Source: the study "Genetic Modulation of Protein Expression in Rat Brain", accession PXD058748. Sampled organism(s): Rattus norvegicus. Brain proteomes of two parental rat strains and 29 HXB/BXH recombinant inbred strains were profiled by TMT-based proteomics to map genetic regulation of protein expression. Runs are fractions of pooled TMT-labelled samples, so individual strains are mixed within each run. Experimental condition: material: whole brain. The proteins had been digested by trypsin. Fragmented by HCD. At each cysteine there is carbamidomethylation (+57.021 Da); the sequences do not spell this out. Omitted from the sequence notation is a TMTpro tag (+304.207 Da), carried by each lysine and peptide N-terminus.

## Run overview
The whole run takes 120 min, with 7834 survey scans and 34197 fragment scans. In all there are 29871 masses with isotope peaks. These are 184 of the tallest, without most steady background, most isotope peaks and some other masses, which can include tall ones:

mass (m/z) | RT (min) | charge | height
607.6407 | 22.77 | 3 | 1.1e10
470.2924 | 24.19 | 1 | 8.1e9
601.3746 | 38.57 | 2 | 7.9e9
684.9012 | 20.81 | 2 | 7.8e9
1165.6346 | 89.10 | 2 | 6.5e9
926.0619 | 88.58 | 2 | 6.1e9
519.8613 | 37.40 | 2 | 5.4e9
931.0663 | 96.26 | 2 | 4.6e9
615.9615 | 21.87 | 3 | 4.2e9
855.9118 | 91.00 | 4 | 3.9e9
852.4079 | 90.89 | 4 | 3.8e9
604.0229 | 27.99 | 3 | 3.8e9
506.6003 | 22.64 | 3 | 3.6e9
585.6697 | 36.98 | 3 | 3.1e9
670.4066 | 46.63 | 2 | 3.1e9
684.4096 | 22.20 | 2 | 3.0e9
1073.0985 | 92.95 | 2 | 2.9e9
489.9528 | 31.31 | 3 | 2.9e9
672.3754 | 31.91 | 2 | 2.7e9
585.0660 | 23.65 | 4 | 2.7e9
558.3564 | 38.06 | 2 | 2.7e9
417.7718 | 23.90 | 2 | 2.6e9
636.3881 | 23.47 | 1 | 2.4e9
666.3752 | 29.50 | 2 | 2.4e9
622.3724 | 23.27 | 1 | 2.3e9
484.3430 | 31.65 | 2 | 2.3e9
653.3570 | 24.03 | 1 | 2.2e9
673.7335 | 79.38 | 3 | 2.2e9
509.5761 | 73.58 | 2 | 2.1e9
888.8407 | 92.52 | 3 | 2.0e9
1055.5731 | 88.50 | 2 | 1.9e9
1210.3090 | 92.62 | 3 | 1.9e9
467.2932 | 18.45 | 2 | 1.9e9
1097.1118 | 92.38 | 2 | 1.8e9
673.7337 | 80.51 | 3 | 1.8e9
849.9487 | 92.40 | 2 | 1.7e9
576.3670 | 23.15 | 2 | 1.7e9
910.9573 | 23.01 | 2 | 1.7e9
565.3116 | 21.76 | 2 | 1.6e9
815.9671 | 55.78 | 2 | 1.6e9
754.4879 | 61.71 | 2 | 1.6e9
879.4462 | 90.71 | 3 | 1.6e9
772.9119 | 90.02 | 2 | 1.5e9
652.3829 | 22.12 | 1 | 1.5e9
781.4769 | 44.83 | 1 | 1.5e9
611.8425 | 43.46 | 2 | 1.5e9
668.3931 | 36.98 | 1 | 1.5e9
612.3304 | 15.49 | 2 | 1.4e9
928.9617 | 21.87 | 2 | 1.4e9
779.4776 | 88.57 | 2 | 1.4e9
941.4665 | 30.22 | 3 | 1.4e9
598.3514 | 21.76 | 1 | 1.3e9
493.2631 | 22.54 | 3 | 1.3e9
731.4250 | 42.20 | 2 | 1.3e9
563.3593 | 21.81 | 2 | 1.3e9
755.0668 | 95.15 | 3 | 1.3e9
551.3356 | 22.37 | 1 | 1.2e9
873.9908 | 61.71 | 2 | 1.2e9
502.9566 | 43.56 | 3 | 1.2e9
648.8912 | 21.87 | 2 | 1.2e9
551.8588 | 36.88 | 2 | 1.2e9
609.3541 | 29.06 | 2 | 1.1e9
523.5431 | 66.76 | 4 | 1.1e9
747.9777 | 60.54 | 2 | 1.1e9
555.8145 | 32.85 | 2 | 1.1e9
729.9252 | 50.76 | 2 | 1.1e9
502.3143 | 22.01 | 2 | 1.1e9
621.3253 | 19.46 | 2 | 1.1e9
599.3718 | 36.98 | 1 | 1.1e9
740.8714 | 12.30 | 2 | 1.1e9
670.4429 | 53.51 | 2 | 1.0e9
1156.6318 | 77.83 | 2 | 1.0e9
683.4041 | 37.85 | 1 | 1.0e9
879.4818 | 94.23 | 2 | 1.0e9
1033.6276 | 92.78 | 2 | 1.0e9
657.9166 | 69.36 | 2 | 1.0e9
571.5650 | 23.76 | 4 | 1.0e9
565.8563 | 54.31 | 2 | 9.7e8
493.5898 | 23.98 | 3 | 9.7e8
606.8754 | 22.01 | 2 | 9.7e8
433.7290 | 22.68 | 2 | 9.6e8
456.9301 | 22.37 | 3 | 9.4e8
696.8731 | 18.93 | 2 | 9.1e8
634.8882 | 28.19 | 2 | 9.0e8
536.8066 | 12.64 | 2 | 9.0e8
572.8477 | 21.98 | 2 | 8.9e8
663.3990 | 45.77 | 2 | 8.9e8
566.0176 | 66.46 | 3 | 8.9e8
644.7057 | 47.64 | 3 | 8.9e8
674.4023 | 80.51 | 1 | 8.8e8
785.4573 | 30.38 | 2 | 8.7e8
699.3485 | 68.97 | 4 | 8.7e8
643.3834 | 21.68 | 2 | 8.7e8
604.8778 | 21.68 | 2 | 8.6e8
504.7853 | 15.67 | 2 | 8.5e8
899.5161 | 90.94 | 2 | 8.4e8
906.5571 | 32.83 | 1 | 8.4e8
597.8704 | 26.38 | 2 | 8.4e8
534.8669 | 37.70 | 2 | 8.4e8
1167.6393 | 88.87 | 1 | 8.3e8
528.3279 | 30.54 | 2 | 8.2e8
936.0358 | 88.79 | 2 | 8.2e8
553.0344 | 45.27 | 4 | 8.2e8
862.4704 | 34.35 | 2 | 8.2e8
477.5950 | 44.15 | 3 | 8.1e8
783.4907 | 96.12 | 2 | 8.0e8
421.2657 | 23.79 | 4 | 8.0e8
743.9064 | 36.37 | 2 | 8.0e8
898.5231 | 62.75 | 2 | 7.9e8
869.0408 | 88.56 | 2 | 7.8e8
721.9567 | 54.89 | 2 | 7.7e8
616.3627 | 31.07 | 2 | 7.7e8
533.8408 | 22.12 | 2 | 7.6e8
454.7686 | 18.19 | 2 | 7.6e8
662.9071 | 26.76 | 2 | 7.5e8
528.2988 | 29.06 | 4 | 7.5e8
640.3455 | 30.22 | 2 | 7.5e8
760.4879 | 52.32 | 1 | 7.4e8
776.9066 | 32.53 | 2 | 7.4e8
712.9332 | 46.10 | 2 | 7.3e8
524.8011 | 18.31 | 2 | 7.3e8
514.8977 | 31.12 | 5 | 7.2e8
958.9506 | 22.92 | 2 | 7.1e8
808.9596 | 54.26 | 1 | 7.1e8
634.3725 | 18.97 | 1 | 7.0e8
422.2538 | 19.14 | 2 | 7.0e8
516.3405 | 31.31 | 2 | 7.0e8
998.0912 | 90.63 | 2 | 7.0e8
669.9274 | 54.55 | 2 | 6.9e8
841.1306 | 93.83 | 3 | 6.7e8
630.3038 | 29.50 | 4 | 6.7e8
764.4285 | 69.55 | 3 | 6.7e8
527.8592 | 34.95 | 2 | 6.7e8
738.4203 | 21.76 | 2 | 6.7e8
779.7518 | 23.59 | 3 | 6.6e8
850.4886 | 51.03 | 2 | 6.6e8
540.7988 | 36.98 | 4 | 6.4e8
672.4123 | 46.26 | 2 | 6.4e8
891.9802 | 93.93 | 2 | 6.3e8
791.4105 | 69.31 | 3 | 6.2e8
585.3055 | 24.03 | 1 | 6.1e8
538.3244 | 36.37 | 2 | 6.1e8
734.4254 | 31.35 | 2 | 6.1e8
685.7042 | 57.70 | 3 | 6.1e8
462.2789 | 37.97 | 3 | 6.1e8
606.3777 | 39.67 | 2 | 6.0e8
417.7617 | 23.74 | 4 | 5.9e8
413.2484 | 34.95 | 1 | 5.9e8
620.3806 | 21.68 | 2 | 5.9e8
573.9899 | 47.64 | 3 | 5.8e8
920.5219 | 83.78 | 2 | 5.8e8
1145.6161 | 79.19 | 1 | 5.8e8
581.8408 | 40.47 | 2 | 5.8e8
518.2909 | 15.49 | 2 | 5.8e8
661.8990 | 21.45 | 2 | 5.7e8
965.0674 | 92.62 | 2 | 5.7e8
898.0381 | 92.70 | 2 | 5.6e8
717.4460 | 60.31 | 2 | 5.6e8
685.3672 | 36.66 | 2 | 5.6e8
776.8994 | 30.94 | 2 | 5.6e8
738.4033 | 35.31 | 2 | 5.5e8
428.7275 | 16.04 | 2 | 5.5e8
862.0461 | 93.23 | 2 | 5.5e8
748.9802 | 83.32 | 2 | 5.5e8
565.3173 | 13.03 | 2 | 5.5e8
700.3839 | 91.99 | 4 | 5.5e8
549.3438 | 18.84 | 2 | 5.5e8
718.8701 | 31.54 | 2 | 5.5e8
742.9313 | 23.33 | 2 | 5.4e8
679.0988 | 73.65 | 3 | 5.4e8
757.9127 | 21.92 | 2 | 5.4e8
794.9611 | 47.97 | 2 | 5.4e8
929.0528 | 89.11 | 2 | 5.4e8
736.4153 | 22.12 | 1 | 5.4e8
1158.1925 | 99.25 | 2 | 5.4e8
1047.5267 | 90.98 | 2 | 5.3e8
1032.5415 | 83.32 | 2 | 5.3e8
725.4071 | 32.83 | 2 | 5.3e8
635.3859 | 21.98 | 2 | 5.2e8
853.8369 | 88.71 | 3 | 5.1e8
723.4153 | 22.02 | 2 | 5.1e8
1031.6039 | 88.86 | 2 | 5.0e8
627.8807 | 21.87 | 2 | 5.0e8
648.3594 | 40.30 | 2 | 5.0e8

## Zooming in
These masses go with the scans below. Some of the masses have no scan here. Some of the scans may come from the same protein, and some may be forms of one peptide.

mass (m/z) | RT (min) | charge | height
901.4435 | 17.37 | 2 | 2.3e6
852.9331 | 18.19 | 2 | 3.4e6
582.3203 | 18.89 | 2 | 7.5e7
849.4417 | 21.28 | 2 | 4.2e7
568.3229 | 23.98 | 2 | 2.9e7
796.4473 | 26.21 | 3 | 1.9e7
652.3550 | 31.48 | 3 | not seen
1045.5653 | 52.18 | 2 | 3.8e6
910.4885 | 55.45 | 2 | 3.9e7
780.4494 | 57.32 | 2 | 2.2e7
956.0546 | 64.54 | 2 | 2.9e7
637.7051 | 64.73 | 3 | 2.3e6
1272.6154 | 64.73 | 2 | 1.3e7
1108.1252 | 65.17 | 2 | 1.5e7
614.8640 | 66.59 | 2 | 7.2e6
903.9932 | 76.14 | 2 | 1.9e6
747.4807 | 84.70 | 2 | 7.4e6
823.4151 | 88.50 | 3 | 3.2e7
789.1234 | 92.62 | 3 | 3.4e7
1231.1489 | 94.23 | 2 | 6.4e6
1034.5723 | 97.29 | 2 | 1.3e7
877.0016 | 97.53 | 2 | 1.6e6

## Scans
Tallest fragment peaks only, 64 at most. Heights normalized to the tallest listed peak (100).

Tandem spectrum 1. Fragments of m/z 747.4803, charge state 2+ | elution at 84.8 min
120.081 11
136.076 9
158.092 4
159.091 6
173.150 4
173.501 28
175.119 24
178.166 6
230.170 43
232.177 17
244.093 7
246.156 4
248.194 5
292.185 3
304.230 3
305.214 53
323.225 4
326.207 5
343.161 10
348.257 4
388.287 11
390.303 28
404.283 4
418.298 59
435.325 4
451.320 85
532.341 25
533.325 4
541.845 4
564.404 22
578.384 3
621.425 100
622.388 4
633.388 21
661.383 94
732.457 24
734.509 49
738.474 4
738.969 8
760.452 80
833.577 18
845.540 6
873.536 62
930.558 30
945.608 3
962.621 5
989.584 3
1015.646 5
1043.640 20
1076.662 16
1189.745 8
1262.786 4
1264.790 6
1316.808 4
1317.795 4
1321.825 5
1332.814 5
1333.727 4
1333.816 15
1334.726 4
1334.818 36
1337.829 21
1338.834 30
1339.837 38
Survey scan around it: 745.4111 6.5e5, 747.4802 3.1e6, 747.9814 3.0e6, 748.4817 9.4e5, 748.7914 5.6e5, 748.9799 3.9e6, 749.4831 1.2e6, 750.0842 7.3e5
Matched peaks: y1 at 451.320, y2 at 564.404, y3 at 621.425, y4 at 734.509, y5 at 833.577, y6 at 962.621, y7 at 1076.662, b1 at 418.298, b2 at 532.341, b3 at 661.383, b4 at 760.452, b5 at 873.536, b6 at 930.558, b7 at 1043.640, a1 at 390.303, a3 at 633.388, a4 at 732.457, a5 at 845.540, a7 at 1015.646, precursor-H2O^2 at 738.474, precursor-NH3^2 at 738.969, int. NE at 244.093, int. NEV at 343.161, intact tag at 305.214
Assignment: LNEVIGLK (prob. 99%)
Protein: BAI1-associated protein 3 (Baiap3, A0ABK0LCH6)

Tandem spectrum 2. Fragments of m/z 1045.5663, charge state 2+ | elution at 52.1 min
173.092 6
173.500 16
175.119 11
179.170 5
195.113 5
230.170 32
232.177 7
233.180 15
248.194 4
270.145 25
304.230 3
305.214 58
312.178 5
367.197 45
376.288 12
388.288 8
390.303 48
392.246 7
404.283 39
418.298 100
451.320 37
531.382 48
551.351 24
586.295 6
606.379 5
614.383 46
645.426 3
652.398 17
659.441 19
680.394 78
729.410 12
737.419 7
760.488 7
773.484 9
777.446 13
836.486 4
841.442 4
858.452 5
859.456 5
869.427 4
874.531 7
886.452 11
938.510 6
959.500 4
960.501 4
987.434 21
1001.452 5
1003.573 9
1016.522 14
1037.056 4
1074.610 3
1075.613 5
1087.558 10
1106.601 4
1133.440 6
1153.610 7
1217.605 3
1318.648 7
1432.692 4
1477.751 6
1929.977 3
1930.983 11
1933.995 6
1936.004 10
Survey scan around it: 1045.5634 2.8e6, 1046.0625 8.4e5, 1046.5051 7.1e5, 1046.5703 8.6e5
Matched peaks: y1 at 451.320, y2 at 614.383, y3 at 729.410, y4 at 858.452, y5 at 959.500, y6 at 1016.522, y7 at 1087.558, b1 at 418.298, b2 at 531.382, b3 at 659.441, b4 at 773.484, b5 at 874.531, b6 at 1003.573, b7 at 1074.610, a1 at 390.303, precursor-NH3^2 at 1037.056, intact tag at 305.214, y5+i at 960.501, b7+i at 1075.613
Assignment: IIQNTEAGTEDYK (prob. 99%)
Protein: Rho/Rac guanine nucleotide exchange factor 18 (Arhgef18, A0A8I5ZLL3)

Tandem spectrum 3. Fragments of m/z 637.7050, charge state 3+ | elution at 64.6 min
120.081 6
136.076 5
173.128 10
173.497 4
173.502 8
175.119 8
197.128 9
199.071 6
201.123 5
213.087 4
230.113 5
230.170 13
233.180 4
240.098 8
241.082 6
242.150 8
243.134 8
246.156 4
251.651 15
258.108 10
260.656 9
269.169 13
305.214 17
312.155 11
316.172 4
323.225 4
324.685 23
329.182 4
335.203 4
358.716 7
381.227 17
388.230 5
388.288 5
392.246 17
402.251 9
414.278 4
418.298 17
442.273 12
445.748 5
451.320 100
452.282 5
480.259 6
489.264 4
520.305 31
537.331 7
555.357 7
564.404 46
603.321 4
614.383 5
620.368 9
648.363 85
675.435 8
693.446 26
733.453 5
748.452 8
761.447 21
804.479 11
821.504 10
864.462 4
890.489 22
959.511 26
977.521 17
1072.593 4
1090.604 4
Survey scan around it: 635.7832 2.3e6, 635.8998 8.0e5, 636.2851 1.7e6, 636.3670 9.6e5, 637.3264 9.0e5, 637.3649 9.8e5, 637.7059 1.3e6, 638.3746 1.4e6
Matched peaks: y1 at 451.320, y2 at 564.404, y3 at 693.446, y4 at 821.504, b1 at 392.246, b2 at 520.305, b3 at 648.363, b4 at 761.447, b5 at 890.489, b6 at 977.521, b7 at 1090.604, y3-H2O at 675.435, y4-NH3 at 804.479, y4-H2O^2 at 402.251, b6-H2O at 959.511, b7-H2O at 1072.593, a3 at 620.368, a4 at 733.453, int. SL-CO at 173.128, int. SL at 201.123, int. QE-CO at 230.113, int. QE-H2O at 240.098, int. QL at 242.150, int. LE at 243.134, int. QE at 258.108, int. SLQ at 329.182, intact tag at 305.214
Assignment: SQQLESLQEIK (prob. 99%)
Protein: Rab GTPase-binding effector protein 1 (Rabep1, O35550)

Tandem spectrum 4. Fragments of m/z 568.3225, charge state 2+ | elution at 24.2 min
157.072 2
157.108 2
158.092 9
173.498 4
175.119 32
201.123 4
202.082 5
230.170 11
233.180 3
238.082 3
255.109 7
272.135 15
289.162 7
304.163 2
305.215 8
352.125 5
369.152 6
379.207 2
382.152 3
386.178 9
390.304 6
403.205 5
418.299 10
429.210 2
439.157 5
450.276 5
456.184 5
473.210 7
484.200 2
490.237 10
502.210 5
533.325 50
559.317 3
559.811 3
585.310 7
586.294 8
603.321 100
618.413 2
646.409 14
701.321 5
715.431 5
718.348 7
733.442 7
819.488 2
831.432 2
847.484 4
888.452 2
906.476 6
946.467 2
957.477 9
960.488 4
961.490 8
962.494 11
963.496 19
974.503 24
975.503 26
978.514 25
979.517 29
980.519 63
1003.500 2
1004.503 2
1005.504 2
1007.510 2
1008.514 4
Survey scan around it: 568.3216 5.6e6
Matched peaks: y1 at 175.119, y2 at 289.162, y3 at 403.205, y4 at 490.237, y5 at 603.321, y6 at 718.348, b1 at 418.299, b2 at 533.325, b3 at 646.409, b4 at 733.442, b5 at 847.484, y1-H2O at 157.108, y1-NH3 at 158.092, y2-NH3 at 272.135, y3-NH3 at 386.178, y4-NH3 at 473.210, y5-H2O at 585.310, y5-NH3 at 586.294, y6-NH3 at 701.321, b4-H2O at 715.431, a1 at 390.304, a3 at 618.413, a5 at 819.488, precursor-H2O^2 at 559.317, precursor-NH3^2 at 559.811, int. IS at 201.123, int. SN at 202.082, int. ISNN at 429.210, intact tag at 305.215
Assignment: LDISNNR (prob. 65%) or LDLSNNR (prob. 10%) or IDISNNR (prob. 10%) or IDLSNNR (prob. 10%)
Protein: Oligodendrocyte-myelin glycoprotein (Omg, F7EYB9)

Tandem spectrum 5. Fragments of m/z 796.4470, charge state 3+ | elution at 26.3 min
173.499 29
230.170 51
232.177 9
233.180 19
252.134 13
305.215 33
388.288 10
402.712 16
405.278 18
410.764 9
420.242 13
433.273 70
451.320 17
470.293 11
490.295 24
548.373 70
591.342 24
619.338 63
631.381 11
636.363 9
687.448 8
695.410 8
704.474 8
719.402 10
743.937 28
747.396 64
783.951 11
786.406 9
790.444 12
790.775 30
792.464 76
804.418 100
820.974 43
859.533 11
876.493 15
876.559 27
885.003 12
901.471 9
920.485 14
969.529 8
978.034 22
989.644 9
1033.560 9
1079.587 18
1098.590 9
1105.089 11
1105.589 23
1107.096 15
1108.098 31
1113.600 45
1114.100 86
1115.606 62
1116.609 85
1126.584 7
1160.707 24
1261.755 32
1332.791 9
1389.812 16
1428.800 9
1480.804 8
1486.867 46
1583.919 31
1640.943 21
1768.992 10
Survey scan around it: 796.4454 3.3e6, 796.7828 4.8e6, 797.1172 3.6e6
Matched peaks: y1 at 451.320, y2 at 548.373, y3 at 704.474, y5 at 876.559, y6 at 989.644, y8 at 1160.707, y9 at 1261.755, y9^2 at 631.381, y10 at 1332.791, y11 at 1389.812, y11^2 at 695.410, y12 at 1486.867, y12^2 at 743.937, y13 at 1583.919, y13^2 at 792.464, y14 at 1640.943, y14^2 at 820.974, y15 at 1768.992, y15^2 at 885.003, y17^2 at 978.034, b1 at 433.273, b2 at 490.295, b3 at 619.338, b4 at 747.396, b5 at 804.418, b6 at 901.471, b9 at 1126.584, b16^2 at 920.485, y3-NH3 at 687.448, y5-NH3 at 859.533, y13-NH3^2 at 783.951, y15-NH3^2 at 876.493, y17-NH3^2 at 969.529, b5-H2O at 786.406, a1 at 405.278, a3 at 591.342, a4 at 719.402, a9 at 1098.590, precursor-H2O^3 at 790.444, precursor-NH3^3 at 790.775, int. GPP at 252.134, intact tag at 305.215
Assignment: QGEQGPPGATGNIATRPK (prob. 99%)
Protein: Muscular LMNA-interacting protein (Mlip, A0A096MK47)

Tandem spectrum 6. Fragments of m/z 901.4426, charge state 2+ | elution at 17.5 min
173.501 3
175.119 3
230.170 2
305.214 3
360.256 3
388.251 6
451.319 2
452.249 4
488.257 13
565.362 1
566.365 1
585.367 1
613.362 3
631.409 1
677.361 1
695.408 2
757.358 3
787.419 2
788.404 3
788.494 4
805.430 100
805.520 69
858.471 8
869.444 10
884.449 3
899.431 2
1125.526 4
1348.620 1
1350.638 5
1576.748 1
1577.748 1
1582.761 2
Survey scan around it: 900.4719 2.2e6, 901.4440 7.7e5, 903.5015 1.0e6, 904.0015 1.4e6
Matched peaks: y1 at 175.119, y6 at 488.257, y9 at 757.358, y11 at 899.431, y13 at 1125.526, y16 at 1350.638, b1 at 452.249, b4 at 677.361, b4-CH4SO at 613.362, precursor-CH4SO^2 at 869.444, intact tag at 305.214
Assignment: M(+15.99)PGAPEAAPGDGAGAGR (prob. 90%)
Protein: a variant or close relative of Rho-associated protein kinase 2 (Rock2, Q62868)

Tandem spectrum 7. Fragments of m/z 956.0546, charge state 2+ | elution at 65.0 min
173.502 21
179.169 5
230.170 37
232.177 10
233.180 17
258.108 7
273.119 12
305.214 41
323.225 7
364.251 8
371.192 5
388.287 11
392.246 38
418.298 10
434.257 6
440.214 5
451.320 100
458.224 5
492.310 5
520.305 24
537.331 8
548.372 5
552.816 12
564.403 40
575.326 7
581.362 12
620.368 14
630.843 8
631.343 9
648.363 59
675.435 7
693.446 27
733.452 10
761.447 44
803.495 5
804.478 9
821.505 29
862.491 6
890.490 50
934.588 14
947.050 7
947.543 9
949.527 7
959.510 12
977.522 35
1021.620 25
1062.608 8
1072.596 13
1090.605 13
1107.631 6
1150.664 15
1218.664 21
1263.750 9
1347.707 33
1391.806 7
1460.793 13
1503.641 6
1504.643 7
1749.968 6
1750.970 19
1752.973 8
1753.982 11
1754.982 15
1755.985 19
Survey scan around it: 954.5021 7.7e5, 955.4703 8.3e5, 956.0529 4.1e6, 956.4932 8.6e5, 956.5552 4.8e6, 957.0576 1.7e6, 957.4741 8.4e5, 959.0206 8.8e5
Same neutral mass as scan 3, in a different charge state and at about the same time. Recurring here: scan 3's b4, b5, b6, b7, y1, y2, y3 and y4.
Matched peaks: y1 at 451.320, y2 at 564.403, y3 at 693.446, y4 at 821.505, y5 at 934.588, y6 at 1021.620, y7 at 1150.664, y8 at 1263.750, y9 at 1391.806, b1 at 392.246, b2 at 520.305, b3 at 648.363, b4 at 761.447, b5 at 890.490, b6 at 977.522, b7 at 1090.605, b8 at 1218.664, b9 at 1347.707, b10 at 1460.793, y3-H2O at 675.435, y4-H2O at 803.495, y4-NH3 at 804.478, b6-H2O at 959.510, b7-H2O at 1072.596, a1 at 364.251, a2 at 492.310, a3 at 620.368, a4 at 733.452, a5 at 862.491, a6 at 949.527, a7 at 1062.608, precursor-H2O^2 at 947.050, precursor-NH3^2 at 947.543, int. QE at 258.108, int. QLE at 371.192, int. QLES at 458.224, intact tag at 305.214
Assignment: SQQLESLQEIK (prob. 99%)
Protein: Rab GTPase-binding effector protein 1 (Rabep1, O35550)

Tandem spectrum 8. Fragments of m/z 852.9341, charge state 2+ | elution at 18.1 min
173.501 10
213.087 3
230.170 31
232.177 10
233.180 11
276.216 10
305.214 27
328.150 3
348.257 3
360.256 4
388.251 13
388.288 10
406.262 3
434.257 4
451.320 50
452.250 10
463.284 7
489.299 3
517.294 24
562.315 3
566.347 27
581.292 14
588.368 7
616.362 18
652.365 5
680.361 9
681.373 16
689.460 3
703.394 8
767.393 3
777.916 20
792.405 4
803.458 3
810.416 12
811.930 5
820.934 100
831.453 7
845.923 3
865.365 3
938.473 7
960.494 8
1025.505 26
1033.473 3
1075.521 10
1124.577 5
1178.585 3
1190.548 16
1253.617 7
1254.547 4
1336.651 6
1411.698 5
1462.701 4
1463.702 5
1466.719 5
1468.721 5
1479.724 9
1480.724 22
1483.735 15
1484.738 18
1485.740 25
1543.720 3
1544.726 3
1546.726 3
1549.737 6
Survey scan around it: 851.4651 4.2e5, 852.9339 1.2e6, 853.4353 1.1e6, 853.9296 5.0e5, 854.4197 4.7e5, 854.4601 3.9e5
Matched peaks: y1 at 451.320, y2 at 566.347, y3 at 681.373, y4 at 810.416, y5 at 938.473, y6 at 1025.505, y7 at 1124.577, y8 at 1253.617, b1 at 452.250, b2 at 581.292, b3 at 680.361, b4 at 767.393, b8 at 1254.547, y4-H2O at 792.405, b2-CH4SO at 517.294, b3-CH4SO at 616.362, b4-CH4SO at 703.394, b5-CH4SO at 831.453, b6-CH4SO at 960.494, b7-CH4SO at 1075.521, b8-CH4SO at 1190.548, a3 at 652.365, precursor-CH4SO^2 at 820.934, intact tag at 305.214
Assignment: M(+15.99)EVSQEDDK (prob. 99%)
Protein: Citron rho-interacting kinase (Cit, E9PSL7)

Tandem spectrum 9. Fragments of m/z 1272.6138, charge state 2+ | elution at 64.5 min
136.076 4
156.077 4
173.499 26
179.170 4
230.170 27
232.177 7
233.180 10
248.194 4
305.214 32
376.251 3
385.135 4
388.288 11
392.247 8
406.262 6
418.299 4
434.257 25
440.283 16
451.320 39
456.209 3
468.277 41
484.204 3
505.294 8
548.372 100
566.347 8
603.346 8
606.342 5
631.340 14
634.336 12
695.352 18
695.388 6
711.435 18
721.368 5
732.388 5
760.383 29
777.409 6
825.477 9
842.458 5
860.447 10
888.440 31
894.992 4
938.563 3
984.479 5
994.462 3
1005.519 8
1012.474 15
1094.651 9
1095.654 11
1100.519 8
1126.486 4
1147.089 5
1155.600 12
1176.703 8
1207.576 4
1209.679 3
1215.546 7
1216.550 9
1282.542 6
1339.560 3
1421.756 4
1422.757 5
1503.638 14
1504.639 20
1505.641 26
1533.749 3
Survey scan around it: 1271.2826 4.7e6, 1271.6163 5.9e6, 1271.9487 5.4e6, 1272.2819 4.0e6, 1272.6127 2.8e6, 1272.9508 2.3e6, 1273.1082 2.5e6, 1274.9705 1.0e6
Matched peaks: y1 at 451.320, y2 at 566.347, y3 at 695.388, y4 at 842.458, y5 at 1005.519, y7 at 1207.576, b1 at 392.247, b4 at 695.352, b7 at 1012.474, b7-H2O at 994.462, a7 at 984.479, imm(Y) at 136.076, intact tag at 305.214
Assignment: STSDSTEPLDSDYFEDK (prob. 99%)
Protein: X-linked retinitis pigmentosa GTPase regulator (Rpgr, A0A8I6AFA8)

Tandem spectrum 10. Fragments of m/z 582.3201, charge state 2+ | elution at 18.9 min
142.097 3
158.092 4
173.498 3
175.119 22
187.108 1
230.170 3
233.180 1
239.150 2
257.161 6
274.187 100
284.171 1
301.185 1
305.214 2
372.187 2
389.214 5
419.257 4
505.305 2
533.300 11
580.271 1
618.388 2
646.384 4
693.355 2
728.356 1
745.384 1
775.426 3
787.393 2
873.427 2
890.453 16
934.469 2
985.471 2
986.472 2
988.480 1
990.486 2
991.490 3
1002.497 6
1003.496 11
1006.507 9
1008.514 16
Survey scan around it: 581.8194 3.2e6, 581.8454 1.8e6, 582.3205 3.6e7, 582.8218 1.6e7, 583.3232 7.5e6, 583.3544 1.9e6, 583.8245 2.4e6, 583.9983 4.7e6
Matched peaks: y1 at 175.119, y2 at 274.187, y3 at 389.214, y6 at 745.384, b1 at 419.257, b2 at 533.300, b3 at 646.384, b4 at 775.426, b5 at 890.453, y1-NH3 at 158.092, y2-NH3 at 257.161, y3-NH3 at 372.187, y6-NH3 at 728.356, b5-NH3 at 873.427, a2 at 505.305, a3 at 618.388, intact tag at 305.214
Assignment: NNIEDVR (prob. 99%)
Protein: Cyclin-G-associated kinase (Gak, P97874)

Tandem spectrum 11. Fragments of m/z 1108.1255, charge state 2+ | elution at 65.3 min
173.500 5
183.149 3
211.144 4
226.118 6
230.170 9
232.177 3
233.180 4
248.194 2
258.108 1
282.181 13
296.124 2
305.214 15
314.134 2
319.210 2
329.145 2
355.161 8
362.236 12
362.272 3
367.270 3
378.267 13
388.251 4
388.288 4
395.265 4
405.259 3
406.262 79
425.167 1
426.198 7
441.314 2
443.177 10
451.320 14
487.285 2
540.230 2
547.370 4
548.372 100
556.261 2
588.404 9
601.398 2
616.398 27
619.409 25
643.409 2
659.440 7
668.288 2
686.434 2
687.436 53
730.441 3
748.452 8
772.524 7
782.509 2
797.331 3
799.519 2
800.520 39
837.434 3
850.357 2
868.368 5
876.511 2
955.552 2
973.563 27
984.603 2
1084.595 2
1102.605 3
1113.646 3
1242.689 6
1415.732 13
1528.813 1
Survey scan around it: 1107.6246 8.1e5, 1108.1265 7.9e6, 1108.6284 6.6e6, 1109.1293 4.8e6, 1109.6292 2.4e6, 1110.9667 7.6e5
Matched peaks: y1 at 451.320, y2 at 548.372, y3 at 619.409, y4 at 748.452, y5 at 876.511, y6 at 973.563, y7 at 1102.605, y10 at 1415.732, y11 at 1528.813, b1 at 406.262, b3 at 616.398, b4 at 687.436, b5 at 800.520, b7 at 984.603, b8 at 1113.646, b9 at 1242.689, y3-H2O at 601.398, y4-H2O at 730.441, y6-H2O at 955.552, y7-H2O at 1084.595, b5-H2O at 782.509, a1 at 378.267, a3 at 588.404, a4 at 659.440, a5 at 772.524, int. PL-CO at 183.149, int. PL at 211.144, int. PQ at 226.118, int. QE at 258.108, int. PLA at 282.181, int. PSE-H2O at 296.124, int. PSE at 314.134, int. QEA at 329.145, int. EPQ at 355.161, int. PLAL at 395.265, int. PQEA at 426.198, int. PSEE at 443.177, int. PSEEP at 540.230, int. PSEEPQ at 668.288, intact tag at 305.214
Assignment: TPLALPSEEPQEAPK (prob. 99%)
Protein: peptidylprolyl isomerase (Fkbp15, A0A8I6A7U0)

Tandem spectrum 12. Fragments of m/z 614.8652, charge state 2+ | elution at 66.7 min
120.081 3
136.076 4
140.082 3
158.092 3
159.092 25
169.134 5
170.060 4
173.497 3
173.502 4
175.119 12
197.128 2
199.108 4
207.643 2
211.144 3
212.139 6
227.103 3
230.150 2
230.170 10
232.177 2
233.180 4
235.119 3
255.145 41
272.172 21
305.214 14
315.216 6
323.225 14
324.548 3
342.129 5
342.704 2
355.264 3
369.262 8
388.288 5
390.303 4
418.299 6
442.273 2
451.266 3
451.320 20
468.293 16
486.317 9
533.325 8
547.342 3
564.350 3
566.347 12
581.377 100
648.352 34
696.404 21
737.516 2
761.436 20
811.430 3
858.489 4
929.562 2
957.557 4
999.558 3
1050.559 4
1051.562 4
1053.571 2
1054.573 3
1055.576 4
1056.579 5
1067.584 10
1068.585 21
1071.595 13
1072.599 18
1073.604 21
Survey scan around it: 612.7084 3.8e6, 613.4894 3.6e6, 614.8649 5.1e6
Matched peaks: y1 at 175.119, y2 at 272.172, y4 at 468.293, y5 at 581.377, y6 at 696.404, y7 at 811.430, b1 at 418.299, b2 at 533.325, b3 at 648.352, b4 at 761.436, b5 at 858.489, b6 at 957.557, y1-NH3 at 158.092, y2-NH3 at 255.145, y4-NH3 at 451.266, y5-NH3 at 564.350, a1 at 390.303, a6 at 929.562, int. PV-CO at 169.134, int. PV at 197.128, int. LP at 211.144, intact tag at 305.214
Assignment: LDDLPVPR (prob. 99%)
Protein: Zinc finger FYVE domain-containing protein 16 (Zfyve16, D4ADF6)

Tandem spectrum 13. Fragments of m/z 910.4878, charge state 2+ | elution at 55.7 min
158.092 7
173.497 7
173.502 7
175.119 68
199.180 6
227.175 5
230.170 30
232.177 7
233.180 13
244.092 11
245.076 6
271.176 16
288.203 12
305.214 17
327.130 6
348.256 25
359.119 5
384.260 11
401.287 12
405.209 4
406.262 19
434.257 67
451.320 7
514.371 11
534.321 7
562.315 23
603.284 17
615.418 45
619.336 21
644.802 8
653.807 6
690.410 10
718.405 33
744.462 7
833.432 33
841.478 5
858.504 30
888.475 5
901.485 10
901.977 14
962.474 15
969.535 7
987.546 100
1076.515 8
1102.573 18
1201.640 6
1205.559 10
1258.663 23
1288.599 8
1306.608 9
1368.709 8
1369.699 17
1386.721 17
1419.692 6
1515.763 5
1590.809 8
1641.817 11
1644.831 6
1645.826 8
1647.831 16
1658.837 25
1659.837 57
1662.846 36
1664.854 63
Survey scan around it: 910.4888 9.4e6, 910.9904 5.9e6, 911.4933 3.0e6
Matched peaks: y1 at 175.119, y2 at 288.203, y3 at 401.287, y4 at 514.371, y5 at 615.418, y6 at 744.462, y7 at 858.504, y8 at 987.546, y9 at 1102.573, y10 at 1201.640, y11 at 1258.663, y12 at 1386.721, b1 at 434.257, b2 at 562.315, b3 at 619.336, b4 at 718.405, b5 at 833.432, b6 at 962.474, b7 at 1076.515, b8 at 1205.559, b9 at 1306.608, b10 at 1419.692, y1-NH3 at 158.092, y2-NH3 at 271.176, y3-NH3 at 384.260, y7-NH3 at 841.478, y8-H2O at 969.535, y12-H2O at 1368.709, y12-NH3 at 1369.699, b9-H2O at 1288.599, a1 at 406.262, a2 at 534.321, a4 at 690.410, precursor-H2O^2 at 901.485, precursor-NH3^2 at 901.977, int. LL-CO at 199.180, int. LL at 227.175, int. EN at 244.092, int. DE at 245.076, int. DEN at 359.119, intact tag at 305.214
Assignment: EQGVDENETLLLR (prob. 99%)
Protein: Talin 2 (Tln2, D3ZA84)

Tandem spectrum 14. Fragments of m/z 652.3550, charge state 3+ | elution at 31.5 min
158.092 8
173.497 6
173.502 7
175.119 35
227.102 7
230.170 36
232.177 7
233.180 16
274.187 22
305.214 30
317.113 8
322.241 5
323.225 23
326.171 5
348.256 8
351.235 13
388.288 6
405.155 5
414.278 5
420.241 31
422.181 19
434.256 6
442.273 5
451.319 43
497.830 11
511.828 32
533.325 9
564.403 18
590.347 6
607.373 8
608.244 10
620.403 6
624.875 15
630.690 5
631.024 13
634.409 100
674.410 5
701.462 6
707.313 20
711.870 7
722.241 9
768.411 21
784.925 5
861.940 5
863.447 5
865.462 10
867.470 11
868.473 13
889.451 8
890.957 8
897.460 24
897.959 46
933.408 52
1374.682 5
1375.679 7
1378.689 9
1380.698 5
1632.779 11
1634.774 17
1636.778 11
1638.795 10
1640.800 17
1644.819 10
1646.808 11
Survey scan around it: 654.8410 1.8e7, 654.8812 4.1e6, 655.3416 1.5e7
Matched peaks: y1 at 175.119, y3 at 422.181, y5 at 608.244, y6 at 707.313, y8 at 933.408, y10^2 at 711.870, y11^2 at 768.411, b1 at 420.241, b2 at 533.325, b3 at 590.347, b4^2 at 511.828, b6^2 at 624.875, b7^2 at 674.410, y1-NH3 at 158.092, y3-NH3 at 405.155, int. PEV at 326.171, intact tag at 305.214
Assignment: DLGKPEVGECSR (prob. 99%)
Protein: Citron rho-interacting kinase (Cit, E9PSL7)

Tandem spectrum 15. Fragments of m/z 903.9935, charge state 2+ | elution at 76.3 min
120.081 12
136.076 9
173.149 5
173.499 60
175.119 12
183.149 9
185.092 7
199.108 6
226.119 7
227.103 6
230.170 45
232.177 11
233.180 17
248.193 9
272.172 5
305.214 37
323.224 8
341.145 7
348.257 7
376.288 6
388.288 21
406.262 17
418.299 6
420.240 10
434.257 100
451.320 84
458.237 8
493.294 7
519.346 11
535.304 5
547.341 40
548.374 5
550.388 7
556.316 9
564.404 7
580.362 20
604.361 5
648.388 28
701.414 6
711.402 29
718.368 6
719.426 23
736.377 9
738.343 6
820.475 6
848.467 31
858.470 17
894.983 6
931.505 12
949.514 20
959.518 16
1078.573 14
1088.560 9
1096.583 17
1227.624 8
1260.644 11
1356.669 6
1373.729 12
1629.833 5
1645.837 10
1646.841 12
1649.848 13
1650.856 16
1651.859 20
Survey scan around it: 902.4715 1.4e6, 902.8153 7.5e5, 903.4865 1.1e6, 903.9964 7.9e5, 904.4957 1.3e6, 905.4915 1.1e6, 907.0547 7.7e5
Matched peaks: y1 at 451.320, y2 at 580.362, y3 at 711.402, y4 at 858.470, y5 at 959.518, y6 at 1088.560, y8 at 1260.644, y9 at 1373.729, b1 at 434.257, b2 at 547.341, b3 at 648.388, b4 at 719.426, b5 at 848.467, b6 at 949.514, b7 at 1096.583, b8 at 1227.624, b9 at 1356.669, b4-H2O at 701.414, b6-H2O at 931.505, b7-H2O at 1078.573, a1 at 406.262, a2 at 519.346, a5 at 820.475, precursor-H2O^2 at 894.983, imm(F) at 120.081, intact tag at 305.214
Assignment: EITAETFMEK (prob. 99%)
Protein: Similar to growth arrest-specific protein 2-mouse (Predicted), isoform CRA_b (Gas2, A6JBH5)

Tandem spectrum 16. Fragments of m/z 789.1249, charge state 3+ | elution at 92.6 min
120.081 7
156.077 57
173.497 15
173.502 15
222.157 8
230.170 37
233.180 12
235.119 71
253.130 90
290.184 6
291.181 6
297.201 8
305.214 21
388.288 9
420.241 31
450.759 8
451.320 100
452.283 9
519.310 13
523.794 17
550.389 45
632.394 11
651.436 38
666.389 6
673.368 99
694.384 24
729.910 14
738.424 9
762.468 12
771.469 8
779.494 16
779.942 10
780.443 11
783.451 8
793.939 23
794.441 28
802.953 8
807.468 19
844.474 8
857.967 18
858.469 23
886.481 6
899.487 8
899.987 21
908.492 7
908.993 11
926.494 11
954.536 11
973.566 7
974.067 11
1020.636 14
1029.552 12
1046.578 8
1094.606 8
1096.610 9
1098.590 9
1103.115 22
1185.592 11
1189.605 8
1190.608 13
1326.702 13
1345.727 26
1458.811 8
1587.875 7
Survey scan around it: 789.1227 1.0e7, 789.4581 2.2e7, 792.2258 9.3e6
Matched peaks: y1 at 451.320, y2 at 550.389, y3 at 651.436, y4 at 779.494, y6 at 1020.636, y14^2 at 973.566, b1 at 420.241, b2 at 519.310, b3 at 632.394, b6 at 1046.578, b6^2 at 523.794, b9 at 1345.727, b9^2 at 673.368, b10 at 1458.811, b10^2 at 729.910, b11^2 at 793.939, b12^2 at 857.967, b13^2 at 908.492, y4-NH3 at 762.468, b4-NH3 at 771.469, b5-NH3^2 at 450.759, b6-NH3 at 1029.552, b13-H2O^2 at 899.487, b13-NH3^2 at 899.987, precursor-NH3^3 at 783.451, intact tag at 305.214, b11^2+i at 794.441, b12^2+i at 858.469, b13^2+i at 908.993, y14^2+i at 974.067
Assignment: DVLREELADLQQTVK (prob. 99%)
Protein: Leucine-rich repeat flightless-interacting protein 2 (Lrrfip2, A0A8I5ZUL9)

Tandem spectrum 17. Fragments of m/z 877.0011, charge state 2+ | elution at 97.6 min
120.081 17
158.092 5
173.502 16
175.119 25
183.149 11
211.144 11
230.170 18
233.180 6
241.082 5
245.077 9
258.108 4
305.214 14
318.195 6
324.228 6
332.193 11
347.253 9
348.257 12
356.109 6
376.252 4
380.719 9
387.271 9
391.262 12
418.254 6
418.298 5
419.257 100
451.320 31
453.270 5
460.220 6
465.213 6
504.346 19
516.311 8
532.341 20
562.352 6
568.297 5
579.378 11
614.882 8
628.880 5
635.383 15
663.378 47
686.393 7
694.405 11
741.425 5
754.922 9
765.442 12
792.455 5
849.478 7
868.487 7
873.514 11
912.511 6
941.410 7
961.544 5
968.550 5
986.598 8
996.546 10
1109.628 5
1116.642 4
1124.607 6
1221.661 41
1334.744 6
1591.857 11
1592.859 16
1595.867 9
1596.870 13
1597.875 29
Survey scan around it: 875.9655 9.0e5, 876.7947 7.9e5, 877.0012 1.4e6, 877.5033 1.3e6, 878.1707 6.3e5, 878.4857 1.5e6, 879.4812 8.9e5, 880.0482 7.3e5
Matched peaks: y1 at 175.119, y3 at 387.271, y4 at 516.311, y8 at 961.544, y9 at 1124.607, y10 at 1221.661, y11 at 1334.744, b1 at 419.257, b2 at 532.341, b4 at 792.455, b5 at 849.478, b6 at 996.546, b7 at 1109.628, y1-NH3 at 158.092, a1 at 391.262, a2 at 504.346, a6 at 968.550, precursor-NH3^2 at 868.487, int. PYGF at 465.213, imm(F) at 120.081, intact tag at 305.214
Assignment: NLPYGFIQELVR (prob. 99%)
Protein: Ubiquitin conjugation factor E4 (Ube4b, A0A8I6GAW9)

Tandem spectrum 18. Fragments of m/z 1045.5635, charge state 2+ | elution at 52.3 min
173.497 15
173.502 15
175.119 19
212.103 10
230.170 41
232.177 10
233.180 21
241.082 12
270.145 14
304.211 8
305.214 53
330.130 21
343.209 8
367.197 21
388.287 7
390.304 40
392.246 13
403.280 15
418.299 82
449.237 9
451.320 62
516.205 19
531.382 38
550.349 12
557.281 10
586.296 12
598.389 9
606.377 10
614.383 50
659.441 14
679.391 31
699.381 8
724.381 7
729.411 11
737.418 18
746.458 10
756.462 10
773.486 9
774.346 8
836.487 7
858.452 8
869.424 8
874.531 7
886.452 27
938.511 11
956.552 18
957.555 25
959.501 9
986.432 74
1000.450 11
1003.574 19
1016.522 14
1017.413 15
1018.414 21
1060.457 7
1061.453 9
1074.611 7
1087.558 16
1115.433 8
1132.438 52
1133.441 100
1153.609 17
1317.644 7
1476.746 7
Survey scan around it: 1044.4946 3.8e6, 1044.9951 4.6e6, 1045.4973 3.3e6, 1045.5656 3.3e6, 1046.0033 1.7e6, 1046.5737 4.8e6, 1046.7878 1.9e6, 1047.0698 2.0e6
Same precursor as scan 2 and at about the same time. The peaks in common include that scan's b7, y1, y2, y3, y4, y5, y6 and y7.
Matched peaks: y1 at 451.320, y2 at 614.383, y3 at 729.411, y4 at 858.452, y5 at 959.501, y6 at 1016.522, y7 at 1087.558, y9 at 1317.644, b1 at 418.299, b2 at 531.382, b3 at 659.441, b4 at 773.486, b5 at 874.531, b6 at 1003.574, b7 at 1074.611, b11 at 1476.746, b4-NH3 at 756.462, a1 at 390.304, intact tag at 305.214
Assignment: IIQNTEAGTEDYK (prob. 99%)
Protein: Rho/Rac guanine nucleotide exchange factor 18 (Arhgef18, A0A8I5ZLL3)

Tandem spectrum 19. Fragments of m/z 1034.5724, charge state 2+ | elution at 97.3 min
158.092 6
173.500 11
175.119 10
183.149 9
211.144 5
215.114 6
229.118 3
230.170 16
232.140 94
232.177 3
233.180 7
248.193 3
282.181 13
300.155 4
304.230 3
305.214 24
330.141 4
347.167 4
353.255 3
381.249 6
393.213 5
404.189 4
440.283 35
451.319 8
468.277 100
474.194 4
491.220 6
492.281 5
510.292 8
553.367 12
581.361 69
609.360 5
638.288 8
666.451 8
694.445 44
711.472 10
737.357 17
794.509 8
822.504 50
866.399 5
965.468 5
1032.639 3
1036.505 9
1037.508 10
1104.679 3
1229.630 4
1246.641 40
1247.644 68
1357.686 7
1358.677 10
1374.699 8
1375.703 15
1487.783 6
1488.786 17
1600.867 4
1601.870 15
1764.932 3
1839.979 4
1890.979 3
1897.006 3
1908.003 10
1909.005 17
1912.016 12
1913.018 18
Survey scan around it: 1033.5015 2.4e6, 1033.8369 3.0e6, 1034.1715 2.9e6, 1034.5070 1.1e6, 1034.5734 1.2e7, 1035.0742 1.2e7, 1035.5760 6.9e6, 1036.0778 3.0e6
Matched peaks: y1 at 175.119, y2 at 232.140, y3 at 347.167, y4 at 404.189, y5 at 491.220, y6 at 638.288, y7 at 737.357, y8 at 866.399, y9 at 965.468, y10 at 1036.505, y12 at 1246.641, y13 at 1374.699, y14 at 1487.783, y15 at 1600.867, b1 at 468.277, b2 at 581.361, b3 at 694.445, b4 at 822.504, b6 at 1032.639, y1-NH3 at 158.092, y2-NH3 at 215.114, y3-NH3 at 330.141, y5-NH3 at 474.194, a1 at 440.283, a2 at 553.367, a3 at 666.451, a4 at 794.509, int. PI-CO at 183.149, int. PI at 211.144, int. VE at 229.118, int. PIA at 282.181, int. AVE at 300.155, int. PIAV at 381.249, int. PIAVE at 510.292, int. PIAVEV at 609.360, intact tag at 305.214, y10+i at 1037.508
Assignment: YLLQPIAVEVFSGDGR (prob. 99%)
Protein: WD repeat and FYVE domain-containing protein 3 (Wdfy3, A0A8I6A7K7)

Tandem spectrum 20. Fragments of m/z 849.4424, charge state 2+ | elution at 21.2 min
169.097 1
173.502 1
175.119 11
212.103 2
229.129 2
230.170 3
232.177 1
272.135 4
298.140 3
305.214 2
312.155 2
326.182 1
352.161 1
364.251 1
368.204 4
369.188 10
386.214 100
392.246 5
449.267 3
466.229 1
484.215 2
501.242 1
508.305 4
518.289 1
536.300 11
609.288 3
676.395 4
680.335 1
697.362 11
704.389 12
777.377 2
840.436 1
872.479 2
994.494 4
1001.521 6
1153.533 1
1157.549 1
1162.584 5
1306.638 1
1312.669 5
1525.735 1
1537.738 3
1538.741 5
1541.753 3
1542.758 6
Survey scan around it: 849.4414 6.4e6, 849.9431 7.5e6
Matched peaks: y1 at 175.119, y3 at 386.214, y4 at 501.242, y6 at 697.362, y9 at 994.494, y11 at 1162.584, y13 at 1306.638, b1 at 392.246, b2 at 449.267, b3 at 536.300, b5 at 704.389, b7 at 872.479, b8 at 1001.521, b11 at 1312.669, y2-NH3 at 272.135, y3-H2O at 368.204, y3-NH3 at 369.188, y4-NH3 at 484.215, y6-NH3 at 680.335, b3-H2O at 518.289, a1 at 364.251, a3 at 508.305, a5 at 676.395, precursor-H2O^2 at 840.436, int. PA at 169.097, int. PN at 212.103, int. PAE at 298.140, int. PVD at 312.155, int. PAPAE at 466.229, int. PAEPVD at 609.288, intact tag at 305.214
Assignment: SGSPAPAEPVDPNR (prob. 99%)
Protein: BAI1-associated protein 3 (Baiap3, A0ABK0LCH6)

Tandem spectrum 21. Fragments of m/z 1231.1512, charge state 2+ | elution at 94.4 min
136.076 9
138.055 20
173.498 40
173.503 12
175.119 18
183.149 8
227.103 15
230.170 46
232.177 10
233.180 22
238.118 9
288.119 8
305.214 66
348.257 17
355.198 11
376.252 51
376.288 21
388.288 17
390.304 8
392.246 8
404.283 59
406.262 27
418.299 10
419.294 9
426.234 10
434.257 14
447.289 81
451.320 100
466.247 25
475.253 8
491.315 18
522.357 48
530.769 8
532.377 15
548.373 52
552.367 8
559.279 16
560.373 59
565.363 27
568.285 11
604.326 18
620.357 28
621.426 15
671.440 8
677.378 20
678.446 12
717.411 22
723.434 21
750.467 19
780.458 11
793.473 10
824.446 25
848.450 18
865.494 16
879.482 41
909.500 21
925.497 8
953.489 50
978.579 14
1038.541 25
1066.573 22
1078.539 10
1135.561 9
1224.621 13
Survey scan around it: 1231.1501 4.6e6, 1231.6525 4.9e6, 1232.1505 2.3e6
Matched peaks: y1 at 451.320, y2 at 522.357, y3 at 621.426, y4 at 750.467, y5 at 865.494, y6 at 978.579, b1 at 376.252, b2 at 447.289, b3 at 560.373, b4 at 723.434, b5 at 780.458, b6 at 909.500, b7 at 1038.541, b8 at 1224.621, a1 at 348.257, a2 at 419.294, a3 at 532.377, imm(Y) at 136.076, intact tag at 305.214
Assignment: AAIYGEEWCVIDEVAK (prob. 99%)
Protein: Protein IMPACT (Impact, Q5GFD9)

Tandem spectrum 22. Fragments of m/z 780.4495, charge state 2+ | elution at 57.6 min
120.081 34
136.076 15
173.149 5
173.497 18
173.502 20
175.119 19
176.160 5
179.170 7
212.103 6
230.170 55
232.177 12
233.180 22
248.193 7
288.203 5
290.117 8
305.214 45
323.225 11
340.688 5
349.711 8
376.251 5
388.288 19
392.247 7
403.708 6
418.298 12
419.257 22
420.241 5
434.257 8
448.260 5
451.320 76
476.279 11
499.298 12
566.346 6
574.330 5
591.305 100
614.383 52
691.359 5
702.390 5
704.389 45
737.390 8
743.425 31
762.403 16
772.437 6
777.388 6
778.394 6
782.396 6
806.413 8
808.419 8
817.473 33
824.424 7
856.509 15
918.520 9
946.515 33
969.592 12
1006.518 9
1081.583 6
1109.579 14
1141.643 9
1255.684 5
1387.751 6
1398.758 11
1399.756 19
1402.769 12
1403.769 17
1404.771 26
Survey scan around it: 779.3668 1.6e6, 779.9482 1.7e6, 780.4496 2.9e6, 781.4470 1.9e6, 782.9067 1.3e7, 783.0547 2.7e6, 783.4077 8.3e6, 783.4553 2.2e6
Matched peaks: y1 at 451.320, y2 at 614.383, y3 at 743.425, y4 at 856.509, y5 at 969.592, y7 at 1141.643, b1 at 419.257, b2 at 476.279, b3 at 591.305, b4 at 704.389, b5 at 817.473, b6 at 946.515, b7 at 1109.579, y4-NH3^2 at 420.241, a6 at 918.520, a7 at 1081.583, imm(Y) at 136.076, intact tag at 305.214
Assignment: NGDILEYK (prob. 99%)
Protein: Talin 2 (Tln2, D3ZA84)

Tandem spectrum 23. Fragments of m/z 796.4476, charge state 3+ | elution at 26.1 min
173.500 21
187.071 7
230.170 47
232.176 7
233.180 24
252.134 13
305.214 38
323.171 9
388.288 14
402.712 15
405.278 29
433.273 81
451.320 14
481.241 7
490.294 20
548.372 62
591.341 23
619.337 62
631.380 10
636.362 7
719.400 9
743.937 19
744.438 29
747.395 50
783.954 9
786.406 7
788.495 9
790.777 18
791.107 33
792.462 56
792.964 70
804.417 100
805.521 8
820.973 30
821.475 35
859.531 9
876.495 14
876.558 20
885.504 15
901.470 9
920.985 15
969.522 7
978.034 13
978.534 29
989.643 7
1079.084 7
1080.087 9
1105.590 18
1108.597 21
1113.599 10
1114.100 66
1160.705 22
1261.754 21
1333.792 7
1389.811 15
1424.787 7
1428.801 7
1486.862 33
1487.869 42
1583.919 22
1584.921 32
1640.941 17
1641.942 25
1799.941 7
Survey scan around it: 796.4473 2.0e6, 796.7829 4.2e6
The same precursor as scan 5 and at about the same time. Recurring here: that scan's y11, y12, y12^2, y13, y13^2, y14, y14^2 and y17^2.
Matched peaks: y1 at 451.320, y2 at 548.372, y4 at 805.521, y5 at 876.558, y6 at 989.643, y8 at 1160.705, y9 at 1261.754, y9^2 at 631.380, y11 at 1389.811, y12 at 1486.862, y12^2 at 743.937, y13 at 1583.919, y13^2 at 792.462, y14 at 1640.941, y14^2 at 820.973, y17^2 at 978.034, b1 at 433.273, b2 at 490.294, b3 at 619.337, b4 at 747.395, b5 at 804.417, b6 at 901.470, y4-NH3 at 788.495, y5-NH3 at 859.531, y13-NH3^2 at 783.954, y15-NH3^2 at 876.495, y17-NH3^2 at 969.522, b5-H2O at 786.406, a1 at 405.278, a3 at 591.341, a4 at 719.400, precursor-NH3^3 at 790.777, int. GE at 187.071, int. GPP at 252.134, int. PPGA at 323.171, int. PPGATG at 481.241, intact tag at 305.214, y12^2+i at 744.438, precursor-NH3^3+i at 791.107, y13^2+i at 792.964, y14^2+i at 821.475, y17^2+i at 978.534, y12+i at 1487.869, y13+i at 1584.921, y14+i at 1641.942
Assignment: QGEQGPPGATGNIATRPK (prob. 99%)
Protein: Muscular LMNA-interacting protein (Mlip, A0A096MK47)

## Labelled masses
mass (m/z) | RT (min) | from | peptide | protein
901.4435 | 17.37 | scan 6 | M(+15.99)PGAPEAAPGDGAGAGR | a variant or close relative of Rock2
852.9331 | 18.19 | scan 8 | M(+15.99)EVSQEDDK | Cit
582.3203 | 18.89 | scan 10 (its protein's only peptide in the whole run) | NNIEDVR | Gak (rests on one peptide)
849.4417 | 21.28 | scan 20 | SGSPAPAEPVDPNR | Baiap3
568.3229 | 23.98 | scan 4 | LDISNNR (I or L uncertain) | Omg
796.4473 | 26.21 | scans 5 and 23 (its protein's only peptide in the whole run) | QGEQGPPGATGNIATRPK | Mlip (rests on one peptide)
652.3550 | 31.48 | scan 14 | DLGKPEVGECSR | Cit
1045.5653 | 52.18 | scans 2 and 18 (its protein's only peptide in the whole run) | IIQNTEAGTEDYK | Arhgef18 (rests on one peptide)
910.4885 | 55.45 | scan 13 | EQGVDENETLLLR | Tln2
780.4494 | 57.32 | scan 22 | NGDILEYK | Tln2
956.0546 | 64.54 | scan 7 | SQQLESLQEIK | Rabep1
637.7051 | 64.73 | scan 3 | SQQLESLQEIK | Rabep1
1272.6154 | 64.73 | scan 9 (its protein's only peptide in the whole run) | STSDSTEPLDSDYFEDK | Rpgr (rests on one peptide)
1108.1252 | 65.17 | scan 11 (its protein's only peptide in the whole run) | TPLALPSEEPQEAPK | Fkbp15 (rests on one peptide)
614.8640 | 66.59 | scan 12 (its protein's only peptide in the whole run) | LDDLPVPR | Zfyve16 (rests on one peptide)
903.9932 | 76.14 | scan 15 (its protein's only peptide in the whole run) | EITAETFMEK | Gas2 (rests on one peptide)
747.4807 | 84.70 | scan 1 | LNEVIGLK | Baiap3
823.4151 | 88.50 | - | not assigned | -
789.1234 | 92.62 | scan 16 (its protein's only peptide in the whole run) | DVLREELADLQQTVK | Lrrfip2 (rests on one peptide)
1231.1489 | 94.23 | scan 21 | AAIYGEEWCVIDEVAK | Impact
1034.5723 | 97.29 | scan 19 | YLLQPIAVEVFSGDGR | Wdfy3
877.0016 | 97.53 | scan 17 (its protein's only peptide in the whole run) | NLPYGFIQELVR | Ube4b (rests on one peptide)

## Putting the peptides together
- Scans 1 and 20: 2 peptides of BAI1-associated protein 3 (Baiap3, A0ABK0LCH6). These scans cover residues 76-89 and 272-279 of its 1405 residues.
- Scans 8 and 14: 2 peptides of Citron rho-interacting kinase (Cit, E9PSL7). These scans cover residues 525-533 and 614-625 of its 2055 residues.
- Scans 13 and 22: 2 peptides of Talin 2 (Tln2, D3ZA84). These scans cover residues 79-86 and 186-198 of its 2559 residues.